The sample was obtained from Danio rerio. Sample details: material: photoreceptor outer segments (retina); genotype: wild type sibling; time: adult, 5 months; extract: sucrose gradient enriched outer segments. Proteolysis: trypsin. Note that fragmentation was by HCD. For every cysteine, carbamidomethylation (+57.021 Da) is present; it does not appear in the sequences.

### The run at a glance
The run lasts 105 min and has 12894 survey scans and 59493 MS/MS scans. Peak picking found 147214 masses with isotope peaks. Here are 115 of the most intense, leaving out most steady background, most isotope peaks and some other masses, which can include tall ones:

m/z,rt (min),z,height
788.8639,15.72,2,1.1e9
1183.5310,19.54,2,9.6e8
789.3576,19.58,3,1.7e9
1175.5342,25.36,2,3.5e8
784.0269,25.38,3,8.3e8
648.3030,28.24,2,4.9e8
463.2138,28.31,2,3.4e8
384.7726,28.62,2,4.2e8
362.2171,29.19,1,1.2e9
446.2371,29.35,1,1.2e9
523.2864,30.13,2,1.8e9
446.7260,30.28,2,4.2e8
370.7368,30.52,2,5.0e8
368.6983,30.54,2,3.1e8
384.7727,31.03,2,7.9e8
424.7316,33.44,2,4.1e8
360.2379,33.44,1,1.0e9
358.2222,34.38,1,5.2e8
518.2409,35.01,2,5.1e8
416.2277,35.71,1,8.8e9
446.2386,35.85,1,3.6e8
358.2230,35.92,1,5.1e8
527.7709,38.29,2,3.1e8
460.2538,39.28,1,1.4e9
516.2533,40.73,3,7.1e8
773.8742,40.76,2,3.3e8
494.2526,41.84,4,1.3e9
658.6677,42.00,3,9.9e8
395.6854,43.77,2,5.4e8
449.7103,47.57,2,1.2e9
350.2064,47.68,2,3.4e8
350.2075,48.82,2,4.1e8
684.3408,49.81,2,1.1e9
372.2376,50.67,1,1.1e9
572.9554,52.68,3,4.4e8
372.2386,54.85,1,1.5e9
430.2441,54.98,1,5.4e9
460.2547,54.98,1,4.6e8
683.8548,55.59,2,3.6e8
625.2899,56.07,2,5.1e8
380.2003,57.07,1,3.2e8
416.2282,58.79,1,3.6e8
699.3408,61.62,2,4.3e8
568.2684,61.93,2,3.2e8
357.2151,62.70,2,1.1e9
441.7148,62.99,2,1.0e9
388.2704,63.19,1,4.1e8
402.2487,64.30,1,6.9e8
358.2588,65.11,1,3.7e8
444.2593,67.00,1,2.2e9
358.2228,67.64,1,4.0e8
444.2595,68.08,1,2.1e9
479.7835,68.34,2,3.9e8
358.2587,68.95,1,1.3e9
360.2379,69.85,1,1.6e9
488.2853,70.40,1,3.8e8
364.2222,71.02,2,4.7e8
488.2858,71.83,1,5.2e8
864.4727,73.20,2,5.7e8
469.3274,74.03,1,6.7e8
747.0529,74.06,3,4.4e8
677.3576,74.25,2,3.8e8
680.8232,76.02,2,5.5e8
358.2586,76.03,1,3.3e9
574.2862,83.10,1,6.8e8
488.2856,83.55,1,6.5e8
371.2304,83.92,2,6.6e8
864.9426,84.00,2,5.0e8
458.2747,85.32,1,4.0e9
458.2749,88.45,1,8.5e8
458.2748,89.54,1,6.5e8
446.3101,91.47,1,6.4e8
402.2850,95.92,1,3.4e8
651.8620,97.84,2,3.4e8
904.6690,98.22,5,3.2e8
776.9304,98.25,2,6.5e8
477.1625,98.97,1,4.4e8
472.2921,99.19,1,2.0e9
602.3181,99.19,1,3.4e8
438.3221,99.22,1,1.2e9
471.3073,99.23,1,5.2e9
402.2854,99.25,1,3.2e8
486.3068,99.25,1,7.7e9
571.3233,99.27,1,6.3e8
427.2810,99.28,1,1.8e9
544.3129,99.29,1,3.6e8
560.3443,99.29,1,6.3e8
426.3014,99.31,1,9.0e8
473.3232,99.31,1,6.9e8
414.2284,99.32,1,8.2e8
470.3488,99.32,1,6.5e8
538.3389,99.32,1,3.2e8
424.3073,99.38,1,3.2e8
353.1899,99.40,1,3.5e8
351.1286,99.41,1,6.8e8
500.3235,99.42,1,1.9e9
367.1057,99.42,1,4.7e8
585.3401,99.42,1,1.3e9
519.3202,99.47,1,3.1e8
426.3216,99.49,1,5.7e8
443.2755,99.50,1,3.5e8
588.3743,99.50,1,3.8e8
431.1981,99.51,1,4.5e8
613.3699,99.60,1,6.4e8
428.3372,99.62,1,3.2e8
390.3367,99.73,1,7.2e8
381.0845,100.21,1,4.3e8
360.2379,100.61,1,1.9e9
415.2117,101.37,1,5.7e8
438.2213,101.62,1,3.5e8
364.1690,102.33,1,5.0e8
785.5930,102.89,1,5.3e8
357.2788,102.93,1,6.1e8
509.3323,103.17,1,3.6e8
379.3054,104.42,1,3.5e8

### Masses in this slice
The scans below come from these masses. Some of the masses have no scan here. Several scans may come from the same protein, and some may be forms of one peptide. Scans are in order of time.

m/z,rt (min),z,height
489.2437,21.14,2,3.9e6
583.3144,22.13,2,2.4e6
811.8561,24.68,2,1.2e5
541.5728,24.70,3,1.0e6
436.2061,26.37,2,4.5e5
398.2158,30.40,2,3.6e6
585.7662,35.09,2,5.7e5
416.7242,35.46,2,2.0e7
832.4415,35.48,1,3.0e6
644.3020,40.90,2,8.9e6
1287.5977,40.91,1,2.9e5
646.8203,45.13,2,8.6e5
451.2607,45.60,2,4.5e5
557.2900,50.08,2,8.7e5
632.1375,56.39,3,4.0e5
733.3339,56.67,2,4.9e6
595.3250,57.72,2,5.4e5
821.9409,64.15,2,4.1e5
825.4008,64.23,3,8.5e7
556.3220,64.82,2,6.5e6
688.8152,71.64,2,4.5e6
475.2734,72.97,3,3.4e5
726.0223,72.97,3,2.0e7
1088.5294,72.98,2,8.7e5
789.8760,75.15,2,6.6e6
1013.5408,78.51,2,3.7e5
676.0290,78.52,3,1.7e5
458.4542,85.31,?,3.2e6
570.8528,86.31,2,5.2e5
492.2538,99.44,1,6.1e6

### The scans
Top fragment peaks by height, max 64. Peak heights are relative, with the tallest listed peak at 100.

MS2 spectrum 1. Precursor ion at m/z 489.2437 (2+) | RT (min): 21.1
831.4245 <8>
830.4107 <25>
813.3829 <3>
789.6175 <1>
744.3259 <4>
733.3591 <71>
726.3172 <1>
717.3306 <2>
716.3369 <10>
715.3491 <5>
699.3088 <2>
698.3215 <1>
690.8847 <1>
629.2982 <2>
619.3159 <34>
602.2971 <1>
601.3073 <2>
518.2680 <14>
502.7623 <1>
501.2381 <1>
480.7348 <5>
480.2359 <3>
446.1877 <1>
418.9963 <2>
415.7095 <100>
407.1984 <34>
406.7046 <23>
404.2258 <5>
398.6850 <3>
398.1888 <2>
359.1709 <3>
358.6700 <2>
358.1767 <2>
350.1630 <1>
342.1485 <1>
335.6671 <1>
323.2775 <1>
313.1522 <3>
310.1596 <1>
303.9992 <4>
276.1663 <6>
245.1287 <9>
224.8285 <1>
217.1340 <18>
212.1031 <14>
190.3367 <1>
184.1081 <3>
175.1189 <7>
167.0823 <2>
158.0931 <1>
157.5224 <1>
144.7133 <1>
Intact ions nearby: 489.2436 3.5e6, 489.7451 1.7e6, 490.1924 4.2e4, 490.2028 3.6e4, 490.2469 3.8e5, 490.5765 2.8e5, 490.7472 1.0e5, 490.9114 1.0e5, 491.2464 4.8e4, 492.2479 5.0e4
Proposed peptide: FPNTNQTR
Estimated confidence: 99%
Source protein: Cytochrome c oxidase subunit (cox6b2, Q7SXM1)
Peak assignments:
- 158.0931: y1-NH3
- 175.1189: y1
- 184.1081: internal-PN-CO
- 212.1031: internal-PN
- 217.1340: a2
- 245.1287: b2
- 276.1663: y2
- 310.1596: y5++
- 313.1522: internal-PNT
- 342.1485: b3-NH3
- 358.1767: y6-H2O++
- 358.6700: y6-NH3++
- 359.1709: b3
- 404.2258: y3
- 406.7046: y7-H2O++
- 407.1984: y7-NH3++
- 415.7095: y7++
- 480.2359: p-H2O++
- 480.7348: p-NH3++
- 501.2381: y4-NH3
- 518.2680: y4
- 601.3073: y5-H2O
- 619.3159: y5
- 715.3491: y6-H2O
- 716.3369: y6-NH3
- 733.3591: y6
- 813.3829: y7-NH3
- 830.4107: y7

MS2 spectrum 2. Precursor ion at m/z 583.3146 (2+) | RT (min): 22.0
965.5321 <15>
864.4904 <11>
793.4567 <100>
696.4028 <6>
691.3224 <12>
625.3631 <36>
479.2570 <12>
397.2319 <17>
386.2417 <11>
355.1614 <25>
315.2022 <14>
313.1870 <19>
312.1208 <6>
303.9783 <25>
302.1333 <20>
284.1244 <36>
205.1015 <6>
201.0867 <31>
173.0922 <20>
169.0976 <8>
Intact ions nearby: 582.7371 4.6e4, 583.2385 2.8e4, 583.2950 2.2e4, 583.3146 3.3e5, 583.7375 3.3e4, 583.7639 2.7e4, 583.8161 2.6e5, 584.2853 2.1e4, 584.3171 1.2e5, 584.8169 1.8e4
Proposed peptide: AETAPAPAAAPAK
Estimated confidence: 99%
Source protein: Histone H1 (histh1l1, Q568D0)
Peak assignments:
- 169.0976: internal-AP
- 173.0922: a2
- 201.0867: b2
- 284.1244: b3-H2O
- 302.1333: b3
- 313.1870: y7++
- 315.2022: y3
- 355.1614: b4-H2O
- 386.2417: y4
- 397.2319: y9++
- 479.2570: internal-PAPAAA
- 625.3631: y7
- 696.4028: y8
- 793.4567: y9
- 864.4904: y10
- 965.5321: y11

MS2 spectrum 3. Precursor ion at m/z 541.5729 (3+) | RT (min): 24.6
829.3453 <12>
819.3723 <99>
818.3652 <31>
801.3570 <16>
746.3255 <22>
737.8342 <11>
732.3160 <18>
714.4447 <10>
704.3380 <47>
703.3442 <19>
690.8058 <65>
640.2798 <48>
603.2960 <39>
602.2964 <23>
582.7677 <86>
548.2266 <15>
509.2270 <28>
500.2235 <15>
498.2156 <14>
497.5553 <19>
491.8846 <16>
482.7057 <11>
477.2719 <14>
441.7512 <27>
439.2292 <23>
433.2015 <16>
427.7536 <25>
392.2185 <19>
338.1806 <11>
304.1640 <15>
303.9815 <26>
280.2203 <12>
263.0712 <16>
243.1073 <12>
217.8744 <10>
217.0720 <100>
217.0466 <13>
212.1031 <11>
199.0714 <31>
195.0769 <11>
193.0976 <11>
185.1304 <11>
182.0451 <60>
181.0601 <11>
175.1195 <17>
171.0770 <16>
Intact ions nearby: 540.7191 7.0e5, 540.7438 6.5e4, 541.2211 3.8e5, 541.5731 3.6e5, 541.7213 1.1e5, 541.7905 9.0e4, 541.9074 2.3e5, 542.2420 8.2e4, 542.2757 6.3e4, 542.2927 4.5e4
Proposed peptide: GGQTDFREPSDEER
Estimated confidence: 99%
Source protein: Eukaryotic translation initiation factor 4H (eif4h, A0A0R4IG09)
Peak assignments:
- 175.1195: y1
- 243.1073: b3
- 304.1640: y2
- 433.2015: y3
- 500.2235: y8-H2O++
- 509.2270: y8++
- 548.2266: y4
- 582.7677: y9++
- 640.2798: y10++
- 690.8058: y11++
- 732.3160: y6
- 746.3255: y12-NH3++
Looks chimeric with: DM[Oxidation]DTYTYR (2+, m/z 540.72): b2 263.0712, y2 338.1806, y3 439.2292, y4 602.2964, y5 703.3442, y6 818.3652

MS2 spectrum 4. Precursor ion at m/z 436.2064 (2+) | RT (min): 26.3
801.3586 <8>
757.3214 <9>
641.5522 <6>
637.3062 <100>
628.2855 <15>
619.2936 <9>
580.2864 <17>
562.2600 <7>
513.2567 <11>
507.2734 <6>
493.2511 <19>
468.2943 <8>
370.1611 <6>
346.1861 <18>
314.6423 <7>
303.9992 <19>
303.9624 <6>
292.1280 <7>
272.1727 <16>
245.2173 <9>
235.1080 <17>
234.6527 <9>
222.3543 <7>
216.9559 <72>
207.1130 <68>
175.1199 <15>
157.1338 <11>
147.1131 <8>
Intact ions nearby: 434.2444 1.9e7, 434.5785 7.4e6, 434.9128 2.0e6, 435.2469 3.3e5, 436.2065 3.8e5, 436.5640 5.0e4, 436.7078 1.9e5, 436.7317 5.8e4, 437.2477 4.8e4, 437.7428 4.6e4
Proposed peptide: AYGSFGGGR
Estimated confidence: 99%
Source protein: Eukaryotic translation initiation factor 4H (eif4h, A0A0R4IG09)
Peak assignments:
- 175.1199: y1
- 207.1130: a2
- 235.1080: b2
- 292.1280: b3
- 346.1861: y4
- 493.2511: y5
- 580.2864: y6
- 619.2936: y7-H2O
- 637.3062: y7

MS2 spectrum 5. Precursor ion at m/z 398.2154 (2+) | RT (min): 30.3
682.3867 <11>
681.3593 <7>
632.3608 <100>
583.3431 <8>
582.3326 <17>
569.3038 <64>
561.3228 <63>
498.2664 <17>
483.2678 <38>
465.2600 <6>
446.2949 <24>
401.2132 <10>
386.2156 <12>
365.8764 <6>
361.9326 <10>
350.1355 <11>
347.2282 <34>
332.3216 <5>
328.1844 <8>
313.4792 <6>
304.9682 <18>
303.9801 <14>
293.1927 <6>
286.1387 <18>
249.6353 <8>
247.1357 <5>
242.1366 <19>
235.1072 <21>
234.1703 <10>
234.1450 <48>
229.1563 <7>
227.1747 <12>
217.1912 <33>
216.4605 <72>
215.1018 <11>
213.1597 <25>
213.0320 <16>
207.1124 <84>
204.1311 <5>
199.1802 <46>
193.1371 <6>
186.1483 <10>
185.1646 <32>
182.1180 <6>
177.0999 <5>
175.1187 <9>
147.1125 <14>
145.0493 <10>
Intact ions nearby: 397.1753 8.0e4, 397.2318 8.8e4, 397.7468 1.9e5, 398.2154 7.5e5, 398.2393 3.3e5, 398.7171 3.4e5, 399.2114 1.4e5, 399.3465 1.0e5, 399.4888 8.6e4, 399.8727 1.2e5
Proposed peptide: YADVLSK
Estimated confidence: 99%
Source protein: Aquaporin-4 (aqp4, A0AB13A8Z8)
Peak assignments:
- 147.1125: y1
- 207.1124: a2
- 234.1450: y2
- 235.1072: b2
- 286.1387: internal-ADV
- 328.1844: internal-DVL
- 347.2282: y3
- 350.1355: b3
- 446.2949: y4
- 561.3228: y5
- 632.3608: y6

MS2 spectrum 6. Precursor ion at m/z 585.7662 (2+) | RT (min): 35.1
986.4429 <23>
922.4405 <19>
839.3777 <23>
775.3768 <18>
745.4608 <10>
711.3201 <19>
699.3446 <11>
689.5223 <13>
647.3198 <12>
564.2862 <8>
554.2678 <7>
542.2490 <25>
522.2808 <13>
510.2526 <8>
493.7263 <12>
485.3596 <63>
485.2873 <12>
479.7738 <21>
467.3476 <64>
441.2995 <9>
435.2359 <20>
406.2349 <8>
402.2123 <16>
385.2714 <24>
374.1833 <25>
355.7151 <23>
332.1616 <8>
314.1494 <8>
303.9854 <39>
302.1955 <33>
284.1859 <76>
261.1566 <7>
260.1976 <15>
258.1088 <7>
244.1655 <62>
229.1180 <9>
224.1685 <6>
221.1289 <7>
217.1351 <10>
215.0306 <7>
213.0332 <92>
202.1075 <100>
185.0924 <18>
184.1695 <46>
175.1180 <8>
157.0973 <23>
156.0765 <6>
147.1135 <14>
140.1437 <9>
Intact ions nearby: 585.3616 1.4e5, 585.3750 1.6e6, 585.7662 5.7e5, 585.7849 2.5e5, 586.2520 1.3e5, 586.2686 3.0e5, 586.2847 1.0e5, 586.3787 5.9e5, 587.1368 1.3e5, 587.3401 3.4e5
Proposed peptide: SPFQM[Oxidation]EPYR
Estimated confidence: 99%
Source protein: Aquaporin-4 (aqp4, A0AB13A8Z8)
Peak assignments:
- 157.0973: a2
- 175.1180: y1
- 185.0924: b2
- 314.1494: b3-H2O
- 332.1616: b3
- 435.2359: y3
- 493.7263: y7++
- 510.2526: y8-CH4SO++
- 542.2490: y8++
- 564.2862: y4
- 647.3198: y5-CH4SO
- 711.3201: y5
- 775.3768: y6-CH4SO
- 839.3777: y6
- 922.4405: y7-CH4SO
- 986.4429: y7

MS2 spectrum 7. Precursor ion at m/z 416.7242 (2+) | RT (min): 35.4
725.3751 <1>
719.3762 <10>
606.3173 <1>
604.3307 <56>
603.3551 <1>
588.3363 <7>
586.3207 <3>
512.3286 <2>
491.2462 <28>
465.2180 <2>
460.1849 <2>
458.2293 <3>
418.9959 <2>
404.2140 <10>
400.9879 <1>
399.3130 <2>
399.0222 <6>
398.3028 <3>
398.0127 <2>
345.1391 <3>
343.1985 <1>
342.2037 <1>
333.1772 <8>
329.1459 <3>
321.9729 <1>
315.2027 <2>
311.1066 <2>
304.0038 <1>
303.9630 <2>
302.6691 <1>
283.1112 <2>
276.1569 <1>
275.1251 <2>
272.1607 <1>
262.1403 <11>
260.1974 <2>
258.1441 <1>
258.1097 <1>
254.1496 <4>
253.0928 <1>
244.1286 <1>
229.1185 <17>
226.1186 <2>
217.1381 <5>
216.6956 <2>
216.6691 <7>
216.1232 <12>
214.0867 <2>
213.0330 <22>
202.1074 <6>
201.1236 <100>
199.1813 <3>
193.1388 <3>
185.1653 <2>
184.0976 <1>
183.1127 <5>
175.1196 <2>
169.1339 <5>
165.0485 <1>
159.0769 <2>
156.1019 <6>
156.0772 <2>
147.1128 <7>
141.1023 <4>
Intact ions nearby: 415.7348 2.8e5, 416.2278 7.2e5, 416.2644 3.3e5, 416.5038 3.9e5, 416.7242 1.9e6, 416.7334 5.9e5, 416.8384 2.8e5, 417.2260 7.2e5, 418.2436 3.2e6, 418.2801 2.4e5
Proposed peptide: DILSAADK
Estimated confidence: 95%
Source protein: Cytochrome c oxidase subunit 4 (cox4i2, Q6PBL1)
Peak assignments:
- 147.1128: y1
- 159.0769: internal-SA
- 201.1236: a2
- 229.1185: b2
- 244.1286: y2-H2O
- 254.1496: internal-LSA-H2O
- 258.1097: internal-AAD
- 262.1403: y2
- 272.1607: internal-LSA
- 302.6691: y6++
- 333.1772: y3
- 342.2037: b3
- 343.1985: internal-LSAA
- 345.1391: internal-SAAD
- 404.2140: y4
- 491.2462: y5
- 586.3207: y6-H2O
- 604.3307: y6

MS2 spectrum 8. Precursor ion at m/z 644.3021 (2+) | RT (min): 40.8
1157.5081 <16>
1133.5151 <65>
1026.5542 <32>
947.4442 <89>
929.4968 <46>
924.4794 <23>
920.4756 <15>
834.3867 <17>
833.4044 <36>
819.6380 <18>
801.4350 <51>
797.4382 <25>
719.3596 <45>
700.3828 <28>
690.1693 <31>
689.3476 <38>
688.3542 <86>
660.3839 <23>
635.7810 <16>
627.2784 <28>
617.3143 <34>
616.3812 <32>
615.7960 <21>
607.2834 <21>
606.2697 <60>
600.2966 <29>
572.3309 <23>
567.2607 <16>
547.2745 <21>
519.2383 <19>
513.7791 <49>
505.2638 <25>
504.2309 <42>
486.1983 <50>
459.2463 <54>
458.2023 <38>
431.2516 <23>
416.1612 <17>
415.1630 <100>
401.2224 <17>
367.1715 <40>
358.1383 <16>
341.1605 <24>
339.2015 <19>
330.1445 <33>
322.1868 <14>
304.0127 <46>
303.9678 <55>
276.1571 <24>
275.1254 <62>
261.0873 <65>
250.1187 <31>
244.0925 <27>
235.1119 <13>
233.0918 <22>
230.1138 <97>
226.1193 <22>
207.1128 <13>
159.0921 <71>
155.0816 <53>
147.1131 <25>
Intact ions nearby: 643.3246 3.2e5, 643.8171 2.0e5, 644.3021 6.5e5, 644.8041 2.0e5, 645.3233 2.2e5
Proposed peptide: GPWNNLSNEEK
Estimated confidence: 99%
Source protein: Cytochrome c oxidase subunit 4 (cox4i2, Q6PBL1)
Peak assignments:
- 147.1131: y1
- 155.0816: b2
- 159.0921: Imm-W
- 276.1571: y2
- 341.1605: b3
- 519.2383: y4
- 567.2607: y9++
- 606.2697: y5
- 607.2834: y10-NH3++
- 615.7960: y10++
- 635.7810: p-NH3++
- 719.3596: y6
- 833.4044: y7
- 947.4442: y8
- 1133.5151: y9

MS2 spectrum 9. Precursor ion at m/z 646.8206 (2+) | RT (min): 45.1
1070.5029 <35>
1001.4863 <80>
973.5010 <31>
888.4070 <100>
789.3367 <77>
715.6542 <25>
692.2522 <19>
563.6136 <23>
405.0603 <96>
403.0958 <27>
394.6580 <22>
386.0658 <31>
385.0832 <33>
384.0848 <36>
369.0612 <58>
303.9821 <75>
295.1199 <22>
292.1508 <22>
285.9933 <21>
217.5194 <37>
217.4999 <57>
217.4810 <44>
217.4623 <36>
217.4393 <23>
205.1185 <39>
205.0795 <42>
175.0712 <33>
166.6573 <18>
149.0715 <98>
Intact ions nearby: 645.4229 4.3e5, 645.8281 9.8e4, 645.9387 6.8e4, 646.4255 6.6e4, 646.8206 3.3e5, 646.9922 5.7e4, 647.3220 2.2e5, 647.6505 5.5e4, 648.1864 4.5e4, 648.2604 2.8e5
Proposed peptide: ERESTGEVLSSV
Estimated confidence: 90%
Source protein: Aquaporin-4 (aqp4, A0AB13A8Z8)
Peak assignments:
- 205.1185: y2
- 292.1508: y3
- 789.3367: b7
- 888.4070: b8
- 973.5010: a9
- 1001.4863: b9
- 1070.5029: b10-H2O

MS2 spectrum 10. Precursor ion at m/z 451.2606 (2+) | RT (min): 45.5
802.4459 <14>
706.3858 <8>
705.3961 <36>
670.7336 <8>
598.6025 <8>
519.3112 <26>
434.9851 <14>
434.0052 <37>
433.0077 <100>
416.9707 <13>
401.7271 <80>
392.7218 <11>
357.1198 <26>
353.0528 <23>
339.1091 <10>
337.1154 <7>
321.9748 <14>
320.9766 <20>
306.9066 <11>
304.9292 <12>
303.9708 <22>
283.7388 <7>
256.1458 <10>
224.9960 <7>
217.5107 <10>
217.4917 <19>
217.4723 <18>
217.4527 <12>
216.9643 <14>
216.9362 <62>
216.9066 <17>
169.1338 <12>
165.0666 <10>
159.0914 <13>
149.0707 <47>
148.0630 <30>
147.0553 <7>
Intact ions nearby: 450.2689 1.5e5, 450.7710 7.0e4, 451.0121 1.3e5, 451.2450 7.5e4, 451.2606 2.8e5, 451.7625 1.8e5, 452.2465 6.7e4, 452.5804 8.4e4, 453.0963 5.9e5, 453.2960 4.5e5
Proposed peptide: VPWTVATK
Estimated confidence: 90%
Source protein: SRA stem-loop-interacting RNA-binding protein (slirp, X1WCD3)
Peak assignments:
- 159.0914: Imm-W
- 169.1338: a2
- 392.7218: y7-H2O++
- 401.7271: y7++
- 519.3112: y5
- 705.3961: y6
- 802.4459: y7

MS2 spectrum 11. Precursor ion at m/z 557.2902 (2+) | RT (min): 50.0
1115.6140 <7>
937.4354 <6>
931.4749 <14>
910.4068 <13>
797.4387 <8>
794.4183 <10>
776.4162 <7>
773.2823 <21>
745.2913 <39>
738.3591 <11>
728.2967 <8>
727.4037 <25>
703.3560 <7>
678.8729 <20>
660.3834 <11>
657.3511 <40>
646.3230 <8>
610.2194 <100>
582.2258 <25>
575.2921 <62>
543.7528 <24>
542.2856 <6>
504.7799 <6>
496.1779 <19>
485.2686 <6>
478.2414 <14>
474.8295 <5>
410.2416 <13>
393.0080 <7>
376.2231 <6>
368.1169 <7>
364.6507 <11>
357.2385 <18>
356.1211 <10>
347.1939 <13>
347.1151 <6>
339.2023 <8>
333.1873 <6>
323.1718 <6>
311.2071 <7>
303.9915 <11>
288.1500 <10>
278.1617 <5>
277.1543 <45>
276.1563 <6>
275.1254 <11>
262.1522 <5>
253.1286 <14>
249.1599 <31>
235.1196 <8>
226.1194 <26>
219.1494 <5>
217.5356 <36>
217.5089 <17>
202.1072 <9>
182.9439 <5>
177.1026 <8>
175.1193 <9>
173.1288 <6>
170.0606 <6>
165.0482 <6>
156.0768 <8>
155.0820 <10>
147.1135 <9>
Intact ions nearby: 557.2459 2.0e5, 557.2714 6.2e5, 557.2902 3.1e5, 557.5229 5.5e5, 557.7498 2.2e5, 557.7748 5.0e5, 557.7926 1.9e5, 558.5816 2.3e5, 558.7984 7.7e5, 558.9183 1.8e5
Proposed peptide: LYVYPPQPH
Estimated confidence: 99%
Source protein: Cytochrome c oxidase subunit 4 (cox4i2, Q6PBL1)
Peak assignments:
- 156.0768: y1
- 235.1196: y2-H2O
- 249.1599: a2
- 253.1286: y2
- 277.1543: b2
- 288.1500: y5++
- 323.1718: internal-PPQ
- 376.2231: b3
- 478.2414: y4
- 575.2921: y5
- 738.3591: y6

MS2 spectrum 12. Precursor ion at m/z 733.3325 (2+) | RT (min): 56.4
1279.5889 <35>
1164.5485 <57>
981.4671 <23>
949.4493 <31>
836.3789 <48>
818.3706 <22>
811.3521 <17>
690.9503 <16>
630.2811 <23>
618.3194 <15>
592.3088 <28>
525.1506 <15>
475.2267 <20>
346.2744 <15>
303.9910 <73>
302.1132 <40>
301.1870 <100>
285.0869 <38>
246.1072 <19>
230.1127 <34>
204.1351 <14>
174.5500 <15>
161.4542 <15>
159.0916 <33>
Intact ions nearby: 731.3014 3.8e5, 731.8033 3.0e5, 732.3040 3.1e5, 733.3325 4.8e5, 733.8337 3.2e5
Proposed peptide: WDSQIEDGSFPGK
Estimated confidence: 99%
Source protein: Cytochrome c oxidase subunit (cox6b2, Q7SXM1)
Peak assignments:
- 159.0916: Imm-W
- 204.1351: y2
- 301.1870: y3
- 302.1132: b2
- 475.2267: y9++
- 592.3088: y6
- 630.2811: b5
- 818.3706: y8-H2O
- 836.3789: y8
- 949.4493: y9
- 1164.5485: y11
- 1279.5889: y12

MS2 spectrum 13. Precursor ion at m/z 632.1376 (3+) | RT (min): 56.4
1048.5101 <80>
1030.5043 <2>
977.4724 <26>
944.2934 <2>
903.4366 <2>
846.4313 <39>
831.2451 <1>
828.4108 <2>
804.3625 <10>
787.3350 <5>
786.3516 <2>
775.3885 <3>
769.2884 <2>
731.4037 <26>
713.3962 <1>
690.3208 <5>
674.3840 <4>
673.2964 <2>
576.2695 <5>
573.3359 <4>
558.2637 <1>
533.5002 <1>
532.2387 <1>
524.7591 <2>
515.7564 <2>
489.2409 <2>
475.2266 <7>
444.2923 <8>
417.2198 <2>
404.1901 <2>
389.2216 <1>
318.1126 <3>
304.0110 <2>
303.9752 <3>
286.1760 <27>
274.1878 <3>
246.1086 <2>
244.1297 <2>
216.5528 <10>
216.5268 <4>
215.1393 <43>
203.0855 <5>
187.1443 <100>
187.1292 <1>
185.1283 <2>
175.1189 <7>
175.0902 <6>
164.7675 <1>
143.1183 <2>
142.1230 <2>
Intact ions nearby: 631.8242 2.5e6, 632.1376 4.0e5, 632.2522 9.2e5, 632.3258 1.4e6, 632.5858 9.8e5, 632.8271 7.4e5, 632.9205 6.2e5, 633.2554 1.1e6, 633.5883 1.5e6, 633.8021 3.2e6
Proposed peptide: unassigned

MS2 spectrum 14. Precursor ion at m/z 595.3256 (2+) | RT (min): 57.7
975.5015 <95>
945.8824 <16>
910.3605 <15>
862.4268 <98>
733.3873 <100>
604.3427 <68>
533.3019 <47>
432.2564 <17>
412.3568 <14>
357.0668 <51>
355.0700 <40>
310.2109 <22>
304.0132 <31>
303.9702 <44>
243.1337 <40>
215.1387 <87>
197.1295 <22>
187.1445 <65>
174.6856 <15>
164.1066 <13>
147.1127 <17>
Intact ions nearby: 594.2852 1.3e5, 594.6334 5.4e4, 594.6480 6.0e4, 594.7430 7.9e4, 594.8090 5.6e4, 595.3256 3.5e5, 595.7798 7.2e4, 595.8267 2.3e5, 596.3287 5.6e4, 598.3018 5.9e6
Proposed peptide: LTLEEATASVR
Estimated confidence: 99%
Source protein: Calcium-dependent secretion activator 1 isoform X3 (cadpsb, A0AB32TYU9)
Peak assignments:
- 187.1445: a2
- 197.1295: b2-H2O
- 215.1387: b2
- 243.1337: internal-LE
- 310.2109: b3-H2O
- 432.2564: y4
- 533.3019: y5
- 604.3427: y6
- 733.3873: y7
- 862.4268: y8
- 975.5015: y9

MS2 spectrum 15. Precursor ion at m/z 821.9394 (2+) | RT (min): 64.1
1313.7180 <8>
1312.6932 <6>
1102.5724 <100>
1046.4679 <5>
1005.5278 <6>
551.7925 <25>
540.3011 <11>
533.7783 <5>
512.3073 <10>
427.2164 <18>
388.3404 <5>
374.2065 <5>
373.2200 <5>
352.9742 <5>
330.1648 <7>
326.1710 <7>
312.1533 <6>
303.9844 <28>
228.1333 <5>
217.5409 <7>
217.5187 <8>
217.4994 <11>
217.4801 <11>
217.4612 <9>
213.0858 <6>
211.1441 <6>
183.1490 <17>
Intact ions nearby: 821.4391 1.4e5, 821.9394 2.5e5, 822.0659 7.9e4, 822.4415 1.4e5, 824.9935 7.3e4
Proposed peptide: no peptide assigned

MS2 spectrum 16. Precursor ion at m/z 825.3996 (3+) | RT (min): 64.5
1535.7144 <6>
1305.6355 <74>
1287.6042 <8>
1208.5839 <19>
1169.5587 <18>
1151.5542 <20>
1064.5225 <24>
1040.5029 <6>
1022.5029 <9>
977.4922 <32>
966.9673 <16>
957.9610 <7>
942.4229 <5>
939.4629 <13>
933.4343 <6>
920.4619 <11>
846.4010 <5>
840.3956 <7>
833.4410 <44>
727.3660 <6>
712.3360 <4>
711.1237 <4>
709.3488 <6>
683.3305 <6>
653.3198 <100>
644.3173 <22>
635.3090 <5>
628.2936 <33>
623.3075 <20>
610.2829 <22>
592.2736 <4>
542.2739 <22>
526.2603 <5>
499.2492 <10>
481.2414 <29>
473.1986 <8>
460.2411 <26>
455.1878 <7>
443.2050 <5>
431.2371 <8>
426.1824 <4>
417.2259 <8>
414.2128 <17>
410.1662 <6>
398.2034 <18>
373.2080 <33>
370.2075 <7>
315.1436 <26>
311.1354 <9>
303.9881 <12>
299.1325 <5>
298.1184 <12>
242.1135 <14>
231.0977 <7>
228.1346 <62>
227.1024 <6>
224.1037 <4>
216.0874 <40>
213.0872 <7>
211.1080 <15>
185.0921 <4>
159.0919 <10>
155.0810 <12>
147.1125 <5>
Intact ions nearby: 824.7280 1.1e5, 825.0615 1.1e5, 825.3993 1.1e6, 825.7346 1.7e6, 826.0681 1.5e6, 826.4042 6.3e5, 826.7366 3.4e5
Proposed peptide: QVQANSEYYNLLMSSGLDERR isolated at M+1
Estimated confidence: 45%
Source protein: Period circadian protein homolog 3 isoform X1 (per3, A0AC58GR18), if the peptide is right
Peak assignments:
- 211.1080: b2-NH3
- 228.1346: b2
- 373.2080: y6++
- 460.2411: y8++
- 610.2829: b6-H2O
- 628.2936: b6
- 957.9610: y16-H2O++
- 966.9673: y16++

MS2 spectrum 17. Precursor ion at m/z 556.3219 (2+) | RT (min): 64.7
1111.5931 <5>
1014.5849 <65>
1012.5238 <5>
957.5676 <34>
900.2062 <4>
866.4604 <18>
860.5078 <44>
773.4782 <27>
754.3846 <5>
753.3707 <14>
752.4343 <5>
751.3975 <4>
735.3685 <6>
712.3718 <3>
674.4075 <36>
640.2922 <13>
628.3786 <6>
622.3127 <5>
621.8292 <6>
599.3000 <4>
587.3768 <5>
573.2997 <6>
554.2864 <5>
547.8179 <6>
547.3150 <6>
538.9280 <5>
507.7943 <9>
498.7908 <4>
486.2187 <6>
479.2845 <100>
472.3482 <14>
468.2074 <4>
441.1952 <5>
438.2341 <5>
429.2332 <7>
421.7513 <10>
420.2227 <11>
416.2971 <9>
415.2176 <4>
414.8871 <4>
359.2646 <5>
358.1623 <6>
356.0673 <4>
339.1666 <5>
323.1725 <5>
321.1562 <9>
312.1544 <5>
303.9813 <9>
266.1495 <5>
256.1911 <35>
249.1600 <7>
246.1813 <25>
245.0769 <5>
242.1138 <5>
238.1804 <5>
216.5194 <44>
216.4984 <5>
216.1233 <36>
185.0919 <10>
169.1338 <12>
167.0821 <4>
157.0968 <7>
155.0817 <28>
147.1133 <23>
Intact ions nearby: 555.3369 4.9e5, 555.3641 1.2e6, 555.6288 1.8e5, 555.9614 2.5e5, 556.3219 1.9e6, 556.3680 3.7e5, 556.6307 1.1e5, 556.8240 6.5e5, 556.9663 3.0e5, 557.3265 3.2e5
Proposed peptide: PGPSVSDLIVK
Estimated confidence: 99%
Source protein: Histone H1 (histh1l1, Q568D0)
Peak assignments:
- 147.1133: y1
- 155.0817: b2
- 157.0968: internal-PS-CO
- 167.0821: internal-PS-H2O
- 185.0919: internal-PS
- 242.1138: internal-GPS
- 246.1813: y2
- 321.1562: b4-H2O
- 339.1666: b4
- 359.2646: y3
- 415.2176: internal-VSDL
- 420.2227: b5-H2O
- 421.7513: y8-H2O++
- 429.2332: internal-SDLI
- 438.2341: b5
- 472.3482: y4
- 479.2845: y9++
- 486.2187: internal-PSVSD
- 498.7908: y10-H2O++
- 507.7943: y10++
- 547.3150: p-H2O++
- 547.8179: p-H2O++ iso1
- 587.3768: y5
- 599.3000: internal-PSVSDL
- 640.2922: b7
- 674.4075: y6
- 735.3685: b8-H2O
- 753.3707: b8
- 773.4782: y7
- 860.5078: y8
- 866.4604: b9
- 957.5676: y9
- 1014.5849: y10

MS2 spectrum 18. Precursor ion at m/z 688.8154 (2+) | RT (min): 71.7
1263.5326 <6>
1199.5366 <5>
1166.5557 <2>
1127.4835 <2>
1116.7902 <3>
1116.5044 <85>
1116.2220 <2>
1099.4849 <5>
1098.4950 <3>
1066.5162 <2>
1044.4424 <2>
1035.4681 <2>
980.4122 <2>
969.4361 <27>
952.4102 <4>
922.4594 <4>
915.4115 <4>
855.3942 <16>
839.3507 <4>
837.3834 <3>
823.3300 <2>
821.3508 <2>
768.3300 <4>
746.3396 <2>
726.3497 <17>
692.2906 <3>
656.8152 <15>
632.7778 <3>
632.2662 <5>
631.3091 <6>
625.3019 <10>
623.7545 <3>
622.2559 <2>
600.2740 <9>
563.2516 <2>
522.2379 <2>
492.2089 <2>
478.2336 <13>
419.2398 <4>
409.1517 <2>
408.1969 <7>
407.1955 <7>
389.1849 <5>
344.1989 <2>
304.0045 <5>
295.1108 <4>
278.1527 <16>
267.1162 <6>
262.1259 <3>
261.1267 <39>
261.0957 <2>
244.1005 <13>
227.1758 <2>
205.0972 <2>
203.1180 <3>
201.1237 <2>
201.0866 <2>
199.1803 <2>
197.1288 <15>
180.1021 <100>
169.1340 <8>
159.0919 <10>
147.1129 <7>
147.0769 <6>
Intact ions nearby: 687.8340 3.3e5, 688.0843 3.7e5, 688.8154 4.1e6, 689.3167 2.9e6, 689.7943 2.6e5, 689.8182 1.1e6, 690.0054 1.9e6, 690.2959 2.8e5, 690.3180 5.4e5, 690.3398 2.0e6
Proposed peptide: IM[Oxidation]FNETFAEMK
Estimated confidence: 99%
Source protein: Cytochrome c oxidase subunit 4 (cox4i2, Q6PBL1)
Peak assignments:
- 147.1129: y1
- 197.1288: b2-CH4SO
- 201.0866: internal-AE
- 261.1267: b2
- 267.1162: internal-M[Oxidation]F-CO
- 278.1527: y2
- 295.1108: internal-M[Oxidation]F
- 344.1989: b3-CH4SO
- 389.1849: y3-H2O
- 407.1955: y3
- 408.1969: b3
- 409.1517: internal-M[Oxidation]FN
- 478.2336: y4
- 492.2089: internal-FNET
- 522.2379: b4
- 623.7545: y10-NH3++
- 625.3019: y5
- 656.8152: p-CH4SO++
- 726.3497: y6
- 837.3834: y7-H2O
- 855.3942: y7
- 969.4361: y8
- 1098.4950: y9-H2O
- 1099.4849: b9
- 1116.5044: y9
- 1199.5366: y10-CH4SO
- 1263.5326: y10

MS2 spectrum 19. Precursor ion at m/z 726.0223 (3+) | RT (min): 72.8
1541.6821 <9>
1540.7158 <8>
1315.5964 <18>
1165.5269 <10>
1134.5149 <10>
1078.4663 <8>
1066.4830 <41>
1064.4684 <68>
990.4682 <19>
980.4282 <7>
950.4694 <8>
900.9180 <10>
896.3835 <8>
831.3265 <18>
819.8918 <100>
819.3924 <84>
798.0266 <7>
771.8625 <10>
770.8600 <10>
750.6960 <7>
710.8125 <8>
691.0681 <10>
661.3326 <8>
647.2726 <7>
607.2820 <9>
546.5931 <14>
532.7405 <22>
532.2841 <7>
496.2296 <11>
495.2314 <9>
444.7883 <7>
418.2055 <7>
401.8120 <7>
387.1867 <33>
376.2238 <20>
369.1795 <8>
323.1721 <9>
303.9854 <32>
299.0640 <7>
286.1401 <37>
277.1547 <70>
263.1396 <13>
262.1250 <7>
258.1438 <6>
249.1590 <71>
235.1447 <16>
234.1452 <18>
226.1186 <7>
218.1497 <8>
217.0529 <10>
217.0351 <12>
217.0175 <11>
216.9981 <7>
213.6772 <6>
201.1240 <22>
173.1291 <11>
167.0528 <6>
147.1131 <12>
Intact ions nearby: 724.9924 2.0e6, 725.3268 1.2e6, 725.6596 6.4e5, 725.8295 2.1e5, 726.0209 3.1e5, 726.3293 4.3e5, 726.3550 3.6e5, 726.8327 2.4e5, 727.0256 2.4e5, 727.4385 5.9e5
Compared with scan 11, this peptide measures about 1062.48 Da heavier. Shared peaks include that scan's b2 and b3. Shifted by that mass, divided by the ion's charge: scan 11's y2 to 1315.5964 (y11 here), y4 to 1540.7158 (y13 here), y5++ to 819.3924 (y14++ here).
Proposed peptide: LYVYPPQPHTFGDEWQAK
Estimated confidence: 99%
Source protein: Cytochrome c oxidase subunit 4 (cox4i2, Q6PBL1)
Peak assignments:
- 147.1131: y1
- 201.1240: y2-NH3
- 218.1497: y2
- 226.1186: internal-PQ
- 235.1447: internal-YV-CO
- 249.1590: a2
- 263.1396: internal-YV
- 277.1547: b2
- 323.1721: internal-PPQ
- 376.2238: b3
- 532.2841: y4
- 532.7405: y9-NH3++
- 661.3326: y5
- 770.8600: y13++
- 819.3924: y14++
- 819.8918: y14++ iso1
- 900.9180: y15++
- 950.4694: y16++
- 980.4282: y8
- 1064.4684: y9-NH3
- 1315.5964: y11
- 1540.7158: y13

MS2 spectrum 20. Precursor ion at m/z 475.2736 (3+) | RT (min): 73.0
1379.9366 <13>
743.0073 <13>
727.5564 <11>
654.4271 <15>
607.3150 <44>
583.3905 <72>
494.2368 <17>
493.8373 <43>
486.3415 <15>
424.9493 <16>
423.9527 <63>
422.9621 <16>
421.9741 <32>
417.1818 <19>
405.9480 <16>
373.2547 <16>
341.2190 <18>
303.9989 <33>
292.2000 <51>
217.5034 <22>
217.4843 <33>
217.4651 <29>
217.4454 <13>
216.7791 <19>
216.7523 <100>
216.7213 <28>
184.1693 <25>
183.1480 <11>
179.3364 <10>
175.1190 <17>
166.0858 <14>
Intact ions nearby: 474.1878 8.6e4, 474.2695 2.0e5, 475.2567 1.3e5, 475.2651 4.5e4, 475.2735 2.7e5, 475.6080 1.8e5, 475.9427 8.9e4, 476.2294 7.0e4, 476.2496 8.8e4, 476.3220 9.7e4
Proposed peptide: HLQDLYAPLVVR
Estimated confidence: 99%
Source protein: Calcium-dependent secretion activator 1 isoform X3 (cadpsb, A0AB32TYU9)
Peak assignments:
- 175.1190: y1
- 292.2000: y5++
- 373.2547: y3
- 486.3415: y4
- 494.2368: b4
- 583.3905: y5
- 607.3150: b5
- 654.4271: y6

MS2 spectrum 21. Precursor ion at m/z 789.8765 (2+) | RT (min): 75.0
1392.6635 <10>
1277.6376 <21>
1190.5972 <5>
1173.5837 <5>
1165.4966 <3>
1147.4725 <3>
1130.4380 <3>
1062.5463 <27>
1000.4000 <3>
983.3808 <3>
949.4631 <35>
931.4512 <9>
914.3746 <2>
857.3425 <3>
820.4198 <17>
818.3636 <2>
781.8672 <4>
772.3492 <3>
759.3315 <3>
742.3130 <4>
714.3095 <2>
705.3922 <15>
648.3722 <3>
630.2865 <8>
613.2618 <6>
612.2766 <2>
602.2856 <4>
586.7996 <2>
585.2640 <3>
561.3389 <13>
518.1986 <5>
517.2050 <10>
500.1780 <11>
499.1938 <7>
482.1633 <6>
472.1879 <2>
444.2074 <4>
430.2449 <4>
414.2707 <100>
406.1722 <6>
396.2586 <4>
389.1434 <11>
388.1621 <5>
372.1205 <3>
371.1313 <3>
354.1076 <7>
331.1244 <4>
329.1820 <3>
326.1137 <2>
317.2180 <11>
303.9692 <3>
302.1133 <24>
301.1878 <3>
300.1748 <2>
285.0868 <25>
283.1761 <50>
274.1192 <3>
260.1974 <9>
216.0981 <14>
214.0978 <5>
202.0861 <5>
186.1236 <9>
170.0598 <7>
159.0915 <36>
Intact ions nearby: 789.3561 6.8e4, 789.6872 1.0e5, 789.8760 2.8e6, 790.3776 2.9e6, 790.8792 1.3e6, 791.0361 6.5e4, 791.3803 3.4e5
Relative to scan 12, this peptide measures about 113.09 Da heavier. Shared peaks include that scan's b2 and b5. Moved by the same mass: that scan's y2 to 317.2180 (y3 here), y3 to 414.2707 (y4 here), y6 to 705.3922 (y7 here), y8 to 949.4631 (y9 here), y9 to 1062.5463 (y10 here).
Proposed peptide: WDSQIEDGSFPGKI
Estimated confidence: 99%
Source protein: Cytochrome c oxidase subunit (cox6b2, Q7SXM1)
Peak assignments:
- 159.0915: Imm-W
- 186.1236: internal-GK
- 216.0981: internal-SQ
- 260.1974: y2
- 274.1192: a2
- 283.1761: internal-PGK
- 302.1133: b2
- 317.2180: y3
- 329.1820: internal-SQI
- 331.1244: internal-DSQ
- 371.1313: b3-H2O
- 389.1434: b3
- 396.2586: y4-H2O
- 414.2707: y4
- 430.2449: internal-FPGK
- 444.2074: internal-DSQI
- 499.1938: b4-H2O
- 500.1780: b4-NH3
- 517.2050: b4
- 561.3389: y5
- 586.7996: y11-H2O++
- 612.2766: b5-H2O
- 613.2618: b5-NH3
- 630.2865: b5
- 648.3722: y6
- 705.3922: y7
- 759.3315: b6
- 820.4198: y8
- 931.4512: y9-H2O
- 949.4631: y9
- 1000.4000: b9-H2O
- 1062.5463: y10
- 1147.4725: b10-H2O
- 1173.5837: y11-NH3
- 1190.5972: y11
- 1277.6376: y12
- 1392.6635: y13

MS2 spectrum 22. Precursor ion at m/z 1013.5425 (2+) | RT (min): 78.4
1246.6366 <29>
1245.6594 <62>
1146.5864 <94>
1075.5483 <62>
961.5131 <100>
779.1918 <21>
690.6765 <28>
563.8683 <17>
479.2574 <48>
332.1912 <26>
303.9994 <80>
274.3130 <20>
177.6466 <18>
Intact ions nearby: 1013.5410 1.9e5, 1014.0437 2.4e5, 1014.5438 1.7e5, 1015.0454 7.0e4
Proposed peptide: TVAGPLNQVANPNSAIFGGAK
Estimated confidence: 90%
Source protein: Eukaryotic translation initiation factor 4H (eif4h, A0A0R4IG09)
Peak assignments:
- 332.1912: y4
- 479.2574: y5
- 961.5131: y10
- 1075.5483: y11
- 1146.5864: y12
- 1245.6594: y13

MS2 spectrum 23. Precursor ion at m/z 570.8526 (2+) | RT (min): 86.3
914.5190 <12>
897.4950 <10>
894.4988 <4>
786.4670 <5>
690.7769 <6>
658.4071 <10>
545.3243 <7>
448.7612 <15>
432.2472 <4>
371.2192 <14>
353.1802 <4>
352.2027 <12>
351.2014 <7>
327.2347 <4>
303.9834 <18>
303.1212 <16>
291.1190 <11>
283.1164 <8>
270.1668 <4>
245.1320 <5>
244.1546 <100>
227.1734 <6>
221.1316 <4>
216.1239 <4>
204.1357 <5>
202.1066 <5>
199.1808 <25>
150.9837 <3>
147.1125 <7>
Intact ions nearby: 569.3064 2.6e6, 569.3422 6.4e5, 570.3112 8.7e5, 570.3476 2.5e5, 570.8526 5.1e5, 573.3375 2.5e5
Proposed peptide: LIQQILDAVK
Estimated confidence: 99%
Source protein: Calcium/calmodulin-dependent protein kinase type 1 isoform X1 (camk1b, A0A8M9QHV1)
Peak assignments:
- 147.1125: y1
- 199.1808: a2
- 227.1734: b2
- 327.2347: a3
- 432.2472: y4
- 448.7612: y8-H2O++
- 545.3243: y5
- 658.4071: y6
- 786.4670: y7
- 897.4950: y8-NH3
- 914.5190: y8

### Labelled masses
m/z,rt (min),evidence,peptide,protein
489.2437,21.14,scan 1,FPNTNQTR,cox6b2
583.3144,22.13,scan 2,AETAPAPAAAPAK,histh1l1
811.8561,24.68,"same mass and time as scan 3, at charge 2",GGQTDFREPSDEER,eif4h
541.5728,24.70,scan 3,GGQTDFREPSDEER,eif4h
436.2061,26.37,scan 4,AYGSFGGGR,eif4h
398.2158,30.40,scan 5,YADVLSK,aqp4
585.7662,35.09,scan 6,SPFQM[Oxidation]EPYR,aqp4
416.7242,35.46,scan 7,DILSAADK,cox4i2
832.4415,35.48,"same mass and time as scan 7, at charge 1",DILSAADK,cox4i2
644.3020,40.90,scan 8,GPWNNLSNEEK,cox4i2
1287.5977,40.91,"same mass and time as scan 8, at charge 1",GPWNNLSNEEK,cox4i2
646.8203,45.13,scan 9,ERESTGEVLSSV,aqp4
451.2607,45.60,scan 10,VPWTVATK,slirp
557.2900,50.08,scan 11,LYVYPPQPH,cox4i2
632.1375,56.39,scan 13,unassigned,-
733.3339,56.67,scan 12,WDSQIEDGSFPGK,cox6b2
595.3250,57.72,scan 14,LTLEEATASVR,cadpsb
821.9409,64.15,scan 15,unassigned,-
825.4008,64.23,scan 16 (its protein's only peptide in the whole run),QVQANSEYYNLLMSSGLDERR isolated at M+1 (only a guess),"per3, if the peptide is right (rests on one peptide)"
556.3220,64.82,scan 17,PGPSVSDLIVK,histh1l1
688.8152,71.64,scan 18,IM[Oxidation]FNETFAEMK,cox4i2
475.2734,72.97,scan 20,HLQDLYAPLVVR,cadpsb
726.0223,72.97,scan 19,LYVYPPQPHTFGDEWQAK,cox4i2
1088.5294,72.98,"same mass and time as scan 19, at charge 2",LYVYPPQPHTFGDEWQAK,cox4i2
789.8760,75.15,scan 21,WDSQIEDGSFPGKI,cox6b2
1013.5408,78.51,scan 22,TVAGPLNQVANPNSAIFGGAK,eif4h
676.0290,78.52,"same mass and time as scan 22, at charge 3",TVAGPLNQVANPNSAIFGGAK,eif4h
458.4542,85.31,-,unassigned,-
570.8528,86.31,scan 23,LIQQILDAVK,camk1b
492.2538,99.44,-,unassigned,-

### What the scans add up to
- Scans 1, 12 and 21: 3 peptides of Cytochrome c oxidase subunit (cox6b2, Q7SXM1). These scans cover residues 21-28 and 73-86 of its 86 residues.
- Scans 2 and 17: 2 peptides of Histone H1 (histh1l1, Q568D0). These scans cover residues 2-14 and 26-36 of its 201 residues.
- Scans 3, 4 and 22: 3 peptides of Eukaryotic translation initiation factor 4H (eif4h, A0A0R4IG09). These scans cover residues 13-21, 212-225 and 237-257 of its 262 residues.
- Scans 5, 6 and 9: 3 peptides of Aquaporin-4 (aqp4, A0AB13A8Z8). These scans cover residues 264-279 and 309-320 of its 346 residues.
- Scans 7, 8, 11, 18 and 19: 5 peptides of Cytochrome c oxidase subunit 4 (cox4i2, Q6PBL1). These scans cover residues 62-69, 77-87, 93-103 and 132-149 of its 177 residues.
- Scans 14 and 20: 2 peptides of Calcium-dependent secretion activator 1 isoform X3 (cadpsb, A0AB32TYU9). These scans cover residues 980-991 and 1335-1345 of its 1364 residues.